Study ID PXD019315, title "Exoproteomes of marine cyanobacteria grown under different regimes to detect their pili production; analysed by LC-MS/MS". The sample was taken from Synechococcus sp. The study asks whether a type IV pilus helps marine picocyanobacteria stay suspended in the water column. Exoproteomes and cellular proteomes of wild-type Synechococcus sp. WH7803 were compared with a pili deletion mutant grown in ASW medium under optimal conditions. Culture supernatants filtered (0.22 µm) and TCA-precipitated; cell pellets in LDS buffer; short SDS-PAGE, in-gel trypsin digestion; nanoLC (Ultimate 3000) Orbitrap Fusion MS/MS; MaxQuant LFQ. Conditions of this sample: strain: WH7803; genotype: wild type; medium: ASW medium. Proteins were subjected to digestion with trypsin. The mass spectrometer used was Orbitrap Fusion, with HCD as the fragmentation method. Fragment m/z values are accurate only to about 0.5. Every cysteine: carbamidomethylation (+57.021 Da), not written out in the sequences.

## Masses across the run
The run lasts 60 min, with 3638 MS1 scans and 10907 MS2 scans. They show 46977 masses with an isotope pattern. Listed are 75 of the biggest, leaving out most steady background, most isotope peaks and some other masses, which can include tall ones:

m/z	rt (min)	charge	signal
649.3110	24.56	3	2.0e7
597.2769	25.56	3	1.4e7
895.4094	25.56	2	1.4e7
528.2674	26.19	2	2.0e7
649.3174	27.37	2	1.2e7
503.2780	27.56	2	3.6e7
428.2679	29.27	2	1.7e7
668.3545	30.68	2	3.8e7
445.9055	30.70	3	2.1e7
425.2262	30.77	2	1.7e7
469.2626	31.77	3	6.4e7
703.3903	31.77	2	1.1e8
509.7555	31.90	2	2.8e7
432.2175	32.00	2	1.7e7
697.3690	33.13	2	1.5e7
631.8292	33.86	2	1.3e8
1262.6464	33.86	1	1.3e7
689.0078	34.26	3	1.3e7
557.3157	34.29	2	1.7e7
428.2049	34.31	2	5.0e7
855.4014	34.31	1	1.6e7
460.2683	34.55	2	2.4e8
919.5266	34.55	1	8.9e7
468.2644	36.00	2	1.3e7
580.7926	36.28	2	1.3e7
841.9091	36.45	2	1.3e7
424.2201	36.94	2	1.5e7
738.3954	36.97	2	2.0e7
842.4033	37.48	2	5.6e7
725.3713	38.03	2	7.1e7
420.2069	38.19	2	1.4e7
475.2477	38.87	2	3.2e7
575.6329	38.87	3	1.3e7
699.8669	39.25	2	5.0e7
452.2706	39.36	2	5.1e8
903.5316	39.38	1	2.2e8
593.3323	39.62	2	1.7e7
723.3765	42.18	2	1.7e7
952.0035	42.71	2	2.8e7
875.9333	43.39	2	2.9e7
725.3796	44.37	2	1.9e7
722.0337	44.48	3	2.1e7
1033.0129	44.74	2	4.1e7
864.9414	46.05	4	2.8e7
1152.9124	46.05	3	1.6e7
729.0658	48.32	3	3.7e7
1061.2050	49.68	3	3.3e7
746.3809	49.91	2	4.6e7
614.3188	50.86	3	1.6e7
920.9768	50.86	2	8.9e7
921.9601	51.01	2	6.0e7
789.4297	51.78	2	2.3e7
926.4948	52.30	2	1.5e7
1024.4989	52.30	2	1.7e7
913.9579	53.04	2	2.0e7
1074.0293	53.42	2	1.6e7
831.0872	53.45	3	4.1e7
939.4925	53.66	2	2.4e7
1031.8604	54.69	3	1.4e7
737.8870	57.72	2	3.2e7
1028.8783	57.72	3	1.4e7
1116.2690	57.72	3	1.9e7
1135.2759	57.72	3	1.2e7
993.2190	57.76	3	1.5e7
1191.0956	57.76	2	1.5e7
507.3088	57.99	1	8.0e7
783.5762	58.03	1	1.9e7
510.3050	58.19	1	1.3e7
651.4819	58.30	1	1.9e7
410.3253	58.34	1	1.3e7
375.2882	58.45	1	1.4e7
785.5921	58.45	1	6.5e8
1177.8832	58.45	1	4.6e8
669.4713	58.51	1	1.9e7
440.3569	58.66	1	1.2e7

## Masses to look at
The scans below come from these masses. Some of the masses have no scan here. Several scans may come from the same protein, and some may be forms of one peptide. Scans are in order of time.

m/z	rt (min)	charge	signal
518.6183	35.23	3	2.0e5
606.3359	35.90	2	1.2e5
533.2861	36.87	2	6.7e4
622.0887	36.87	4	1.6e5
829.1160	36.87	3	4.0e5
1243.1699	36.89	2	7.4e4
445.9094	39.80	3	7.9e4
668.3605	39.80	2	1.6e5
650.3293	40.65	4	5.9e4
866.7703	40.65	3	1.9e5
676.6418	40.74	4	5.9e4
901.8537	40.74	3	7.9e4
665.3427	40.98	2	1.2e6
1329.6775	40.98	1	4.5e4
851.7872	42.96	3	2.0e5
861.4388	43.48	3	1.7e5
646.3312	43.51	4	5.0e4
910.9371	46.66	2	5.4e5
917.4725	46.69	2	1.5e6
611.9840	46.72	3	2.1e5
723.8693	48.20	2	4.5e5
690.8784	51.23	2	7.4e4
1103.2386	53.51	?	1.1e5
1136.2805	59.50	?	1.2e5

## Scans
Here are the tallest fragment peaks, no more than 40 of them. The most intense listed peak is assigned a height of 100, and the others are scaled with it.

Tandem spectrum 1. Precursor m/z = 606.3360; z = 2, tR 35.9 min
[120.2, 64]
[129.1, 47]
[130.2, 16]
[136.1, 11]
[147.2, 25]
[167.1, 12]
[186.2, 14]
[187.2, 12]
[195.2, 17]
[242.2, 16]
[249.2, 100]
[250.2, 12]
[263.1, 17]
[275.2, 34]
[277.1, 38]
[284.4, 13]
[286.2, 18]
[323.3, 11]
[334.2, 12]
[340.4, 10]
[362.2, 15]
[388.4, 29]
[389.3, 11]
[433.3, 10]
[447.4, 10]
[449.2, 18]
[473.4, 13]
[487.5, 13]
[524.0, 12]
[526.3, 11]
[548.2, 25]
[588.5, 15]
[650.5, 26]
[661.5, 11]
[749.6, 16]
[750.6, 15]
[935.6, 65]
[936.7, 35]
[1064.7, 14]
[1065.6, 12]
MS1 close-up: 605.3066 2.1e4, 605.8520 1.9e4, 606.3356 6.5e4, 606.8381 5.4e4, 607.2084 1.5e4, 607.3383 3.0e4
Matched peaks:
- 249.2: a2
- 935.6: y8
- 129.1: y1-18
- 277.1: b2
- 936.7: y8 isotope
- 275.2: y2
- 388.4: y3
- 650.5: y5
- 147.2: y1
- 749.6: y6
- 1064.7: y9
- 487.5: y4
- 524.0: y9-18(2+)
- 1065.6: b9
- 334.2: b3
- 136.1: immonium Y
- 389.3: y3 isotope
Putative IDs: {"FEGEVYVLKK": 0.99}

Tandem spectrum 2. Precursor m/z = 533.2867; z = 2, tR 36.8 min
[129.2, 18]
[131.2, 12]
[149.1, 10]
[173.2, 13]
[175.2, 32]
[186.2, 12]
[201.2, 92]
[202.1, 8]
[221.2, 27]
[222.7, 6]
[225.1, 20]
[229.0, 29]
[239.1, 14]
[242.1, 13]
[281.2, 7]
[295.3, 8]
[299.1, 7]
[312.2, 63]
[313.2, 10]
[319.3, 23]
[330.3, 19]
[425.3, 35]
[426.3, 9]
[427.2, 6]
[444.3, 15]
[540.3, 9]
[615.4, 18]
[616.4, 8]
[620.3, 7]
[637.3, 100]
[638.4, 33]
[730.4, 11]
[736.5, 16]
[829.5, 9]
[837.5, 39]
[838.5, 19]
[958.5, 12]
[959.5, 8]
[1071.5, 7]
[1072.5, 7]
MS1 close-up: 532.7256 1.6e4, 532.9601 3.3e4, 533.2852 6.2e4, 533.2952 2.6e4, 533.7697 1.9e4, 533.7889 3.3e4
Matched peaks:
- 637.3: y5
- 201.2: a2
- 312.2: y2
- 837.5: y7
- 425.3: y3
- 638.4: y5 isotope
- 175.2: y1
- 229.0: b2
- 319.3: y5(2+)
- 838.5: y7 isotope
- 330.3: b3
- 736.5: y6
- 426.3: y3 isotope
- 540.3: y4
- 295.3: y2-17
- 620.3: y5-17
Putative IDs: {"DITVPDIHR": 0.99}

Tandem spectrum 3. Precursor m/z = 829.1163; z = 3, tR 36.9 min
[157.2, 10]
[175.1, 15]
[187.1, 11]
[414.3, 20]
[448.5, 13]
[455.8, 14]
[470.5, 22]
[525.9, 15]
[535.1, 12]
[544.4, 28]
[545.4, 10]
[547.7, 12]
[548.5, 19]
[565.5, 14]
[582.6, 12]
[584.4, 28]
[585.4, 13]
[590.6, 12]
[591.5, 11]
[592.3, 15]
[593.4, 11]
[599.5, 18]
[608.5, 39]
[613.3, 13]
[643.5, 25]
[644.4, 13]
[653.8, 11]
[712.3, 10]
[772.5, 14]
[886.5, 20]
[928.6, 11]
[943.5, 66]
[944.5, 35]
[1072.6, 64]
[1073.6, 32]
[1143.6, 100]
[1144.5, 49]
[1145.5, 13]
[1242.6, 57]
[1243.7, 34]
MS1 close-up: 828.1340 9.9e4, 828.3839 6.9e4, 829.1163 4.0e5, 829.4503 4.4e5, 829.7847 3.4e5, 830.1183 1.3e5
Matched peaks:
- 1143.6: y11
- 943.5: y9
- 1072.6: y10
- 1242.6: y12
- 1144.5: y11 isotope
- 944.5: y9 isotope
- 1243.7: y12 isotope
- 1073.6: y10 isotope
- 584.4: b5
- 544.4: y5
- 643.5: y6
- 470.5: b4
- 886.5: y8
- 414.3: b7(2+)
- 175.1: y1
- 772.5: y7
- 644.4: y6 isotope
- 448.5: b12(3+)
- 585.4: b5 isotope
- 928.6: b8
- 712.3: b6
- 545.4: y5 isotope
- 157.2: y1-18
Putative IDs: {"RVTINKDTTTIVAEGNEVAVQAR": 0.99}

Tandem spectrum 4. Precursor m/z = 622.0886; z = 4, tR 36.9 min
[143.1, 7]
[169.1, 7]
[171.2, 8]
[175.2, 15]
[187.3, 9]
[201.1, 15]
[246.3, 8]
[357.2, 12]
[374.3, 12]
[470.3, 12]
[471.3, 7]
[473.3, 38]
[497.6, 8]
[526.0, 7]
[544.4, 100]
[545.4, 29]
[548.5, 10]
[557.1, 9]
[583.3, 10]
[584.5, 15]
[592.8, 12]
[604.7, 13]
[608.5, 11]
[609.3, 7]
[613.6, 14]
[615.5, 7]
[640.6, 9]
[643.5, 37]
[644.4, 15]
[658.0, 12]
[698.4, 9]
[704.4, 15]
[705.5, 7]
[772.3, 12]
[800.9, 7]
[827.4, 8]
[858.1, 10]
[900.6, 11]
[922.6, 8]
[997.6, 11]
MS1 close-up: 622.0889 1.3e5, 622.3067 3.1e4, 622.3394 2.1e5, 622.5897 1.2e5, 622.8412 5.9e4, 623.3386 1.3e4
Same neutral mass as scan 3, at another charge and at about the same time. The peaks in common include that scan's b4, b5, y1, y5 and y6.
Matched peaks:
- 544.4: y5
- 473.3: y4
- 643.5: y6
- 545.4: y5 isotope
- 584.5: b5
- 175.2: y1
- 644.4: y6 isotope
- 613.6: b11-18(2+) or y12-17(2+)
- 470.3: b4
- 374.3: y3
- 357.2: b3 or y3-17
- 772.3: b14(2+) or y7
- 900.6: a8
- 827.4: b7
- 246.3: y2
- 800.9: b15(2+)
Putative IDs: {"RVTINKDTTTIVAEGNEVAVQAR": 0.99}

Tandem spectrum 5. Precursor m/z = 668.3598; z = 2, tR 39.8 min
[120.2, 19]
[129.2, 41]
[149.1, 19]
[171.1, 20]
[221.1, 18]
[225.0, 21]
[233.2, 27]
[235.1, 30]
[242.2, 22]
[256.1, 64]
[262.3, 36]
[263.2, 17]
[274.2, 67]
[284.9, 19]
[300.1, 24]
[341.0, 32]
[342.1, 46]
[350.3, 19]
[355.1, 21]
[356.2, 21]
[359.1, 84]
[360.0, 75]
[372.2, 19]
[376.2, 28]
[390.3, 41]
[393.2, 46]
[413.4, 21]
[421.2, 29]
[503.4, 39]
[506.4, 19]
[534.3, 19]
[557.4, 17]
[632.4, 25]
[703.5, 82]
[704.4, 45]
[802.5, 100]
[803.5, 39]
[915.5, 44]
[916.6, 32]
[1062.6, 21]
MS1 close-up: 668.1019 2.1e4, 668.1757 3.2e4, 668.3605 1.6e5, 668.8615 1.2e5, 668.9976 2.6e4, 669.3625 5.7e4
Matched peaks:
- 802.5: y7
- 703.5: y6
- 274.2: b3
- 256.1: b3-18
- 393.2: a4
- 915.5: y8
- 129.2: y1-18
- 390.3: y3
- 503.4: y4
- 803.5: y7 isotope
- 262.3: y2
- 916.6: y8 isotope
- 421.2: b4
- 632.4: y5
- 1062.6: y9
- 506.4: a5
- 534.3: b5
- 120.2: immonium F
- 372.2: y3-18
Putative IDs: {"ASDFLVAEIKDK": 0.99}

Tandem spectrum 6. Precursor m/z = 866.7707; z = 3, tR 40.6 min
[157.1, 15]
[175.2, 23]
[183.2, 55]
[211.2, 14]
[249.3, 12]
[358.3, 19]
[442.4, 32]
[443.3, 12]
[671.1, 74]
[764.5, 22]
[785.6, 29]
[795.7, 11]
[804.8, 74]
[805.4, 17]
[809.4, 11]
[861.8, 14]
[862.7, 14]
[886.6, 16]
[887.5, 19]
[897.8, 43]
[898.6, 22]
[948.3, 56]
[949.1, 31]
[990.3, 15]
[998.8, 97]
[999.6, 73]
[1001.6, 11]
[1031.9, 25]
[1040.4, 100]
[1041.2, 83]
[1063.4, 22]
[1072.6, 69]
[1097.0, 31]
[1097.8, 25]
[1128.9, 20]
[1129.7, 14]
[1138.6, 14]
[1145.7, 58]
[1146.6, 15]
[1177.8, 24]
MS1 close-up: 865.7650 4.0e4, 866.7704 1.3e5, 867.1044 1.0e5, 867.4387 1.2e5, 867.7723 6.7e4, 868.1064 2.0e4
Matched peaks:
- 998.8: y18(2+)
- 804.8: y14(2+)
- 948.3: y17(2+)
- 897.8: y16(2+)
- 442.4: y4
- 175.2: y1 or b2
- 1128.9: y20(2+)
- 805.4: b8
- 886.6: y8
- 157.1: b2-18 or y1-18
- 1138.6: y10
- 443.3: y4 isotope
- 1001.6: y9
- 795.7: y14-18(2+)
Putative IDs: {"SSAPIM(ox)TTADLSLRHDAIMEPVAR": 0.99}

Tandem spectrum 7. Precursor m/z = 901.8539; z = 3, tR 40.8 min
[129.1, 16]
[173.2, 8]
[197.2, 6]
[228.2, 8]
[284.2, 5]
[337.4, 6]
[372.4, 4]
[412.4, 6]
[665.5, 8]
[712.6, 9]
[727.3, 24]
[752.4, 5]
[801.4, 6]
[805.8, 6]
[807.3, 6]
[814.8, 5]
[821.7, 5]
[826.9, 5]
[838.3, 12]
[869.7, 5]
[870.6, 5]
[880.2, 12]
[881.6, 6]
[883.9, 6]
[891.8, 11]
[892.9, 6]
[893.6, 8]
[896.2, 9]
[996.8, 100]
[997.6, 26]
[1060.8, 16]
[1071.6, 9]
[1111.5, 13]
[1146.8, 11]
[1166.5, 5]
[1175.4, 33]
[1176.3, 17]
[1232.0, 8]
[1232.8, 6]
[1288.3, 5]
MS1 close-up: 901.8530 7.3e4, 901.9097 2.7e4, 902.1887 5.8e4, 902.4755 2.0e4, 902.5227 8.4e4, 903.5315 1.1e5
Matched peaks:
- 996.8: y19(2+)
- 1175.4: y23(2+)
- 727.3: y14(2+)
- 1060.8: y20(2+)
- 1111.5: y21(2+)
- 1146.8: y22(2+)
- 891.8: y17(2+)
- 712.6: b7
- 896.2: precursor-18(3+)
- 173.2: y3(2+)
- 1232.0: y24(2+)
- 801.4: b16-18(2+)
- 412.4: b4
- 1288.3: y25(2+)
- 821.7: y24(3+)
- 826.9: y16(2+)
Putative IDs: {"KLIGATKPLEAEPGTIRGDLAINIGR": 0.90}

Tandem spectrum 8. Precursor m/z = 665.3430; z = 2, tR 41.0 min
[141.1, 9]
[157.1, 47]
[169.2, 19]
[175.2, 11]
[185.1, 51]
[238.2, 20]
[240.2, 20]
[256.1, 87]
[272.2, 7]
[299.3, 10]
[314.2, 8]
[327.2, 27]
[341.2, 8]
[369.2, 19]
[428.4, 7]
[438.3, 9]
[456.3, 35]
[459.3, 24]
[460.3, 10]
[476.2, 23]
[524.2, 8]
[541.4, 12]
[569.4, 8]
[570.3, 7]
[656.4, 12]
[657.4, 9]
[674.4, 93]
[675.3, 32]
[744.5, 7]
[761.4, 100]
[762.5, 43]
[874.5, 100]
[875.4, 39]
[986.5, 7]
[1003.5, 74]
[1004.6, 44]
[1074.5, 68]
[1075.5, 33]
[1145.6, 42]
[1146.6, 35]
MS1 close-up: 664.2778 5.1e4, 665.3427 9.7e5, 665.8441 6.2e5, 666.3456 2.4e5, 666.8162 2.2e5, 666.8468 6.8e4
Matched peaks:
- 874.5: y8
- 761.4: y7
- 674.4: y6
- 256.1: b3
- 1003.5: y9
- 1074.5: y10
- 185.1: b2
- 157.1: a2
- 1004.6: y9 isotope
- 762.5: y7 isotope
- 1145.6: y11
- 875.4: y8 isotope
- 456.3: b5
- 1146.6: y11 isotope
- 1075.5: y10 isotope
- 675.3: y6 isotope
- 327.2: b4
- 459.3: y4-17
- 476.2: y4
- 238.2: b3-18
- 541.4: a6
- 175.2: y1
- 460.3: y4-17 isotope
- 299.3: a4
- 569.4: b6
- 986.5: y9-17
- 428.4: a5
- 744.5: y7-17
Putative IDs: {"SPAAELSPTPFGR": 0.99}

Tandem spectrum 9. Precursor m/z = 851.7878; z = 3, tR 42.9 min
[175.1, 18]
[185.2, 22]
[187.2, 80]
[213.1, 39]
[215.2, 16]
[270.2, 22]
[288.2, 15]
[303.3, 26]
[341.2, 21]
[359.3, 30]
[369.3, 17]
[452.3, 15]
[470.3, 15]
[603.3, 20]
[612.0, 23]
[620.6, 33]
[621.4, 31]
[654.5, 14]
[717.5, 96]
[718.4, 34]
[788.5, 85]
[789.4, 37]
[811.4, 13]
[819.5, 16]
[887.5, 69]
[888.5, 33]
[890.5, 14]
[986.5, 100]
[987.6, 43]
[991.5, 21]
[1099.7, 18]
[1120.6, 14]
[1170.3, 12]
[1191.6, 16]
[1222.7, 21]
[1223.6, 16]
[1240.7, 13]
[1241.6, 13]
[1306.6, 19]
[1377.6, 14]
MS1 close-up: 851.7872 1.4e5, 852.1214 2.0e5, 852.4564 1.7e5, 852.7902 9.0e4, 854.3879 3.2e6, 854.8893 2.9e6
Matched peaks:
- 986.5: y9
- 717.5: y6
- 788.5: y7
- 187.2: a2
- 887.5: y8
- 987.6: y9 isotope
- 789.4: y7 isotope
- 718.4: y6 isotope
- 620.6: b12(2+)
- 888.5: y8 isotope
- 359.3: y6(2+)
- 303.3: y2
- 1222.7: b12-17
- 603.3: y5-17
- 175.1: y1
- 1099.7: y10
- 215.2: b2
- 1223.6: b12-17 isotope
- 1170.3: y22(2+)
Putative IDs: {"TLPDGVTVNQVDNTIVVAPTSEKR": 0.90}

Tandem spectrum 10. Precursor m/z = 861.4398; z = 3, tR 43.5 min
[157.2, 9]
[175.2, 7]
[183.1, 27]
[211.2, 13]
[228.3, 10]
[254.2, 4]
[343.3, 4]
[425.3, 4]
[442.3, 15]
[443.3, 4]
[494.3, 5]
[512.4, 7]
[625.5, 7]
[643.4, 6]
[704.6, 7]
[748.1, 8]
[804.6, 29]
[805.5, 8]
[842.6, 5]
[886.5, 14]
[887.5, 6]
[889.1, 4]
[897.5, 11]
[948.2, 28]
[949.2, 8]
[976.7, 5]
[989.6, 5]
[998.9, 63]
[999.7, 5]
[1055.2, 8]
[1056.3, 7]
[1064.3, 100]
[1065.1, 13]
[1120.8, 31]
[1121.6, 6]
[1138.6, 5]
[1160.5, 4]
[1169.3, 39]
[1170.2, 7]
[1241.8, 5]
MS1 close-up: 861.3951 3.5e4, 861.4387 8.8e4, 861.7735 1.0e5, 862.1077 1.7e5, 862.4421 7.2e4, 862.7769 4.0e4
Against scan 6, the neutral mass is about 15.99 Da lighter. The peaks in common include that scan's y4, y8, y10, y14(2+), y16(2+), y17(2+) and y18(2+). Shifted by that mass, divided by the ion's charge: that scan's y20(2+) to 1120.8.
Matched peaks:
- 1064.3: y19(2+)
- 998.9: y18(2+)
- 1169.3: y21(2+) or b22(2+)
- 1120.8: y20(2+)
- 804.6: y14(2+)
- 948.2: y17(2+)
- 442.3: y4
- 886.5: y8
- 897.5: y16(2+)
- 228.3: y2-18 or b3-18
- 157.2: y1-18 or b2-18
- 748.1: y13(2+)
- 1055.2: y19-18(2+)
- 704.6: y12(2+)
- 887.5: y8 isotope
- 989.6: y18-18(2+)
- 1138.6: y10
- 443.3: y4 isotope
- 425.3: y4-17
- 343.3: b4
Putative IDs: {"SSAPIMTTADLSLRHDAIMEPVAR": 0.99}

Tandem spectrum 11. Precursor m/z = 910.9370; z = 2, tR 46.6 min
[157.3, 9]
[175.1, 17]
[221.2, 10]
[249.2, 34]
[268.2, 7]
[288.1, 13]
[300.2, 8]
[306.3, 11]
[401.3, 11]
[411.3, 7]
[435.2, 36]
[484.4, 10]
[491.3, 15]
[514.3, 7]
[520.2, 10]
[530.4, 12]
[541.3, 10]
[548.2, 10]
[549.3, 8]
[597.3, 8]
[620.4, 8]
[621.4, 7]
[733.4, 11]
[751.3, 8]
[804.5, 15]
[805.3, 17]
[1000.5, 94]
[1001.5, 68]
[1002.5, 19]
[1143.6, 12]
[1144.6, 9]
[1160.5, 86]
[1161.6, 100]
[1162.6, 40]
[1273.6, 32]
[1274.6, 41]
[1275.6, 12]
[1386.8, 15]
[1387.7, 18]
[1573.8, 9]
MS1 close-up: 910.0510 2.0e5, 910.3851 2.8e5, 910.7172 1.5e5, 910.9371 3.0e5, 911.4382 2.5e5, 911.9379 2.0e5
Matched peaks:
- 1000.5: y9
- 1160.5: y10
- 1001.5: y9 isotope
- 435.2: b4
- 249.2: b2
- 1273.6: y11
- 175.1: y1
- 804.5: y7
- 491.3: y4
- 1386.8: y12
- 288.1: b3-18 or y2-18
- 530.4: b5-18
- 1143.6: y10-17
- 733.4: y6
- 306.3: y2 or b3
- 548.2: b5
- 221.2: a2
- 520.2: a5
- 157.3: y1-18
- 1144.6: y10-17 isotope
- 620.4: y5
Putative IDs: {"M(ox)TGELICPVAIEQGMR": 0.99}

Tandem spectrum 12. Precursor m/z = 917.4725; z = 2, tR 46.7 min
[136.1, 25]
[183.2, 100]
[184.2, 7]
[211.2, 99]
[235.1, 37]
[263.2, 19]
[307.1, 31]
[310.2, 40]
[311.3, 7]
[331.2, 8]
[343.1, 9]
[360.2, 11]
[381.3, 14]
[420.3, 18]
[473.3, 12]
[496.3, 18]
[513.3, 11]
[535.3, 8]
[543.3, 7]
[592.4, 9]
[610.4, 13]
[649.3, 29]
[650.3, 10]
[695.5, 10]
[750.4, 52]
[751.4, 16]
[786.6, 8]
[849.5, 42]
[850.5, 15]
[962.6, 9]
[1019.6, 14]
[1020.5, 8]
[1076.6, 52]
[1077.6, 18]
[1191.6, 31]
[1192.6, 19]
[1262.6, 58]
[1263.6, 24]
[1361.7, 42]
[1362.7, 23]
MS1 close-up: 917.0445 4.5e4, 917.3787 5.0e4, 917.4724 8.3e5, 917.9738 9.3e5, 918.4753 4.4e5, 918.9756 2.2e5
Matched peaks:
- 1262.6: y13
- 750.4: y7
- 1076.6: y11
- 849.5: y8
- 1361.7: y14
- 235.1: a2
- 307.1: y2
- 1191.6: y12
- 649.3: y6
- 1263.6: y13 isotope
- 1362.7: y14 isotope
- 263.2: b2
- 1192.6: y12 isotope
- 420.3: y3
- 1077.6: y11 isotope
- 751.4: y7 isotope
- 850.5: y8 isotope
- 1019.6: y10
- 473.3: b4
- 360.2: b3
- 650.3: y6 isotope
- 592.4: y5
- 962.6: y9
- 1020.5: y10 isotope
- 786.6: y16(2+)
- 535.3: y4
Putative IDs: {"YVPIVADGGIVTGGDICK": 0.99}

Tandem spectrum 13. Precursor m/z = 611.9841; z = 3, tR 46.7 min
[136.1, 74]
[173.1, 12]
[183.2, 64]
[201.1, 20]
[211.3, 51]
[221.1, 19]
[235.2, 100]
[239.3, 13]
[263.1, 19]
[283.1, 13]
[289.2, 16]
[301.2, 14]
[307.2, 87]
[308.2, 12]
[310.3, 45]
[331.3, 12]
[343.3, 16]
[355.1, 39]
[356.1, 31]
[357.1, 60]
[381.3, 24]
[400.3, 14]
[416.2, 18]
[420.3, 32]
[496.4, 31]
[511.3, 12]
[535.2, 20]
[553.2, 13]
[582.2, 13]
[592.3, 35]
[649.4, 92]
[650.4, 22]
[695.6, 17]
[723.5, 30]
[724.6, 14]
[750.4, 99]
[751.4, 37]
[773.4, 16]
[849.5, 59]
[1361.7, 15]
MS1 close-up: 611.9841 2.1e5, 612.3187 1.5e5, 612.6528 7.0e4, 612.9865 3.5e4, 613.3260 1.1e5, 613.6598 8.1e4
Same neutral mass as scan 12, in a different charge state and at about the same time. Shared peaks include that scan's y2, y3, y4, y5, y6, y7, y8 and y14.
Matched peaks:
- 235.2: a2
- 750.4: y7
- 649.4: y6
- 307.2: y2
- 136.1: immonium Y
- 849.5: y8
- 751.4: y7 isotope
- 592.3: y5
- 420.3: y3
- 535.2: y4
- 263.1: b2
- 343.3: b3-17
- 289.2: y2-18
- 1361.7: y14
Putative IDs: {"YVPIVADGGIVTGGDICK": 0.99}

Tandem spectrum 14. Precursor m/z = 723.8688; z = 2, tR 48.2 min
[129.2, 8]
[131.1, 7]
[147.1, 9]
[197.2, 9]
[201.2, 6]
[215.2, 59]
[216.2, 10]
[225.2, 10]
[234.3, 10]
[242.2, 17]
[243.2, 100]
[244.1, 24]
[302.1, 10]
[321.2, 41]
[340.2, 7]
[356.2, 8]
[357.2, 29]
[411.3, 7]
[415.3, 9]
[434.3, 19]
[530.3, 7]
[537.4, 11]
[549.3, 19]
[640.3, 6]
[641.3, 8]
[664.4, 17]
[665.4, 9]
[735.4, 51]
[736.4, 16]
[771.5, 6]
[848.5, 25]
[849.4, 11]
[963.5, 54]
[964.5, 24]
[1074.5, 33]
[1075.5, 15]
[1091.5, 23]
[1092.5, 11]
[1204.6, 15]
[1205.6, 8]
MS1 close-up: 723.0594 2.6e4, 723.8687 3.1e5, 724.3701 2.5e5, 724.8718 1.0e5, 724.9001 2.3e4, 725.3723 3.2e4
Matched peaks:
- 243.2: b2
- 215.2: a2
- 963.5: y9
- 735.4: y7
- 321.2: y3
- 1074.5: y10-17
- 848.5: y8
- 964.5: y9 isotope
- 1091.5: y10
- 549.3: y5
- 434.3: y4
- 664.4: y6
- 736.4: y7 isotope
- 1204.6: y11
- 1075.5: y10-17 isotope
- 537.4: y10-18(2+)
- 1092.5: y10 isotope
- 849.4: y8 isotope
- 234.3: y2
- 225.2: b2-18
- 147.1: y1
- 665.4: y6 isotope
- 129.2: y1-18
- 1205.6: y11 isotope
- 356.2: b3
Putative IDs: {"LEIQDIADDISSK": 0.99}

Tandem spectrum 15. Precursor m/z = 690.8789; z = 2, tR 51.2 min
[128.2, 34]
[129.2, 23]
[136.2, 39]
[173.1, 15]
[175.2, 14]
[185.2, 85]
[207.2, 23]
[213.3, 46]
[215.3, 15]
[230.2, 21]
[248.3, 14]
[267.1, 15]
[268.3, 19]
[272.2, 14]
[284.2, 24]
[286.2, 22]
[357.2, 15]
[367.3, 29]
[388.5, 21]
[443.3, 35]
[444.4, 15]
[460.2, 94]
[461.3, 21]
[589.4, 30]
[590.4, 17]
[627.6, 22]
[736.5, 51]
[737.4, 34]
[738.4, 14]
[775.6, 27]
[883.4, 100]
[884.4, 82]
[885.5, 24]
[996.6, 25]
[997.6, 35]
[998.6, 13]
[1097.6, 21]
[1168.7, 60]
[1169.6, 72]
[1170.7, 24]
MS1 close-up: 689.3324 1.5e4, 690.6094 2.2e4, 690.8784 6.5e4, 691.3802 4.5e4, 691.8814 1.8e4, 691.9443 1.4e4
Matched peaks:
- 883.4: y7
- 460.2: y4
- 185.2: a2
- 1168.7: y10
- 736.5: y6
- 213.3: b2
- 443.3: y4-17
- 589.4: y5
- 367.3: b4-18
- 996.6: y8
- 284.2: b3
- 627.6: b6-18
- 461.3: y4 isotope
- 1097.6: y9
- 357.2: a4
- 444.4: y4-17 isotope
- 175.2: y1
Putative IDs: {"LVATLFFEPSTR": 0.99}

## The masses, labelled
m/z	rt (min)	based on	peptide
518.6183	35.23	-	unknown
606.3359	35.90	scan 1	FEGEVYVLKK
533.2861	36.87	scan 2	DITVPDIHR
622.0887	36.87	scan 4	RVTINKDTTTIVAEGNEVAVQAR
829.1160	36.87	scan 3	RVTINKDTTTIVAEGNEVAVQAR
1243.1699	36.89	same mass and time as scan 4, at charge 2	RVTINKDTTTIVAEGNEVAVQAR
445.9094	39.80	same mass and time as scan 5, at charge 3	ASDFLVAEIKDK
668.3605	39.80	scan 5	ASDFLVAEIKDK
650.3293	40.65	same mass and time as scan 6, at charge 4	SSAPIM(ox)TTADLSLRHDAIMEPVAR
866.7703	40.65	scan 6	SSAPIM(ox)TTADLSLRHDAIMEPVAR
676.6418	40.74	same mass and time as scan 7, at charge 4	KLIGATKPLEAEPGTIRGDLAINIGR
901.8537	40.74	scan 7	KLIGATKPLEAEPGTIRGDLAINIGR
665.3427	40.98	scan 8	SPAAELSPTPFGR
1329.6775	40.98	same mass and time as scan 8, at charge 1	SPAAELSPTPFGR
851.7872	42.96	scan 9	TLPDGVTVNQVDNTIVVAPTSEKR
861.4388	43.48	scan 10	SSAPIMTTADLSLRHDAIMEPVAR
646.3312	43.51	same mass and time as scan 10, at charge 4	SSAPIMTTADLSLRHDAIMEPVAR
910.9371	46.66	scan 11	M(ox)TGELICPVAIEQGMR
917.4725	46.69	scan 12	YVPIVADGGIVTGGDICK
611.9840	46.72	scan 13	YVPIVADGGIVTGGDICK
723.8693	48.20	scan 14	LEIQDIADDISSK
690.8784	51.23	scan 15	LVATLFFEPSTR
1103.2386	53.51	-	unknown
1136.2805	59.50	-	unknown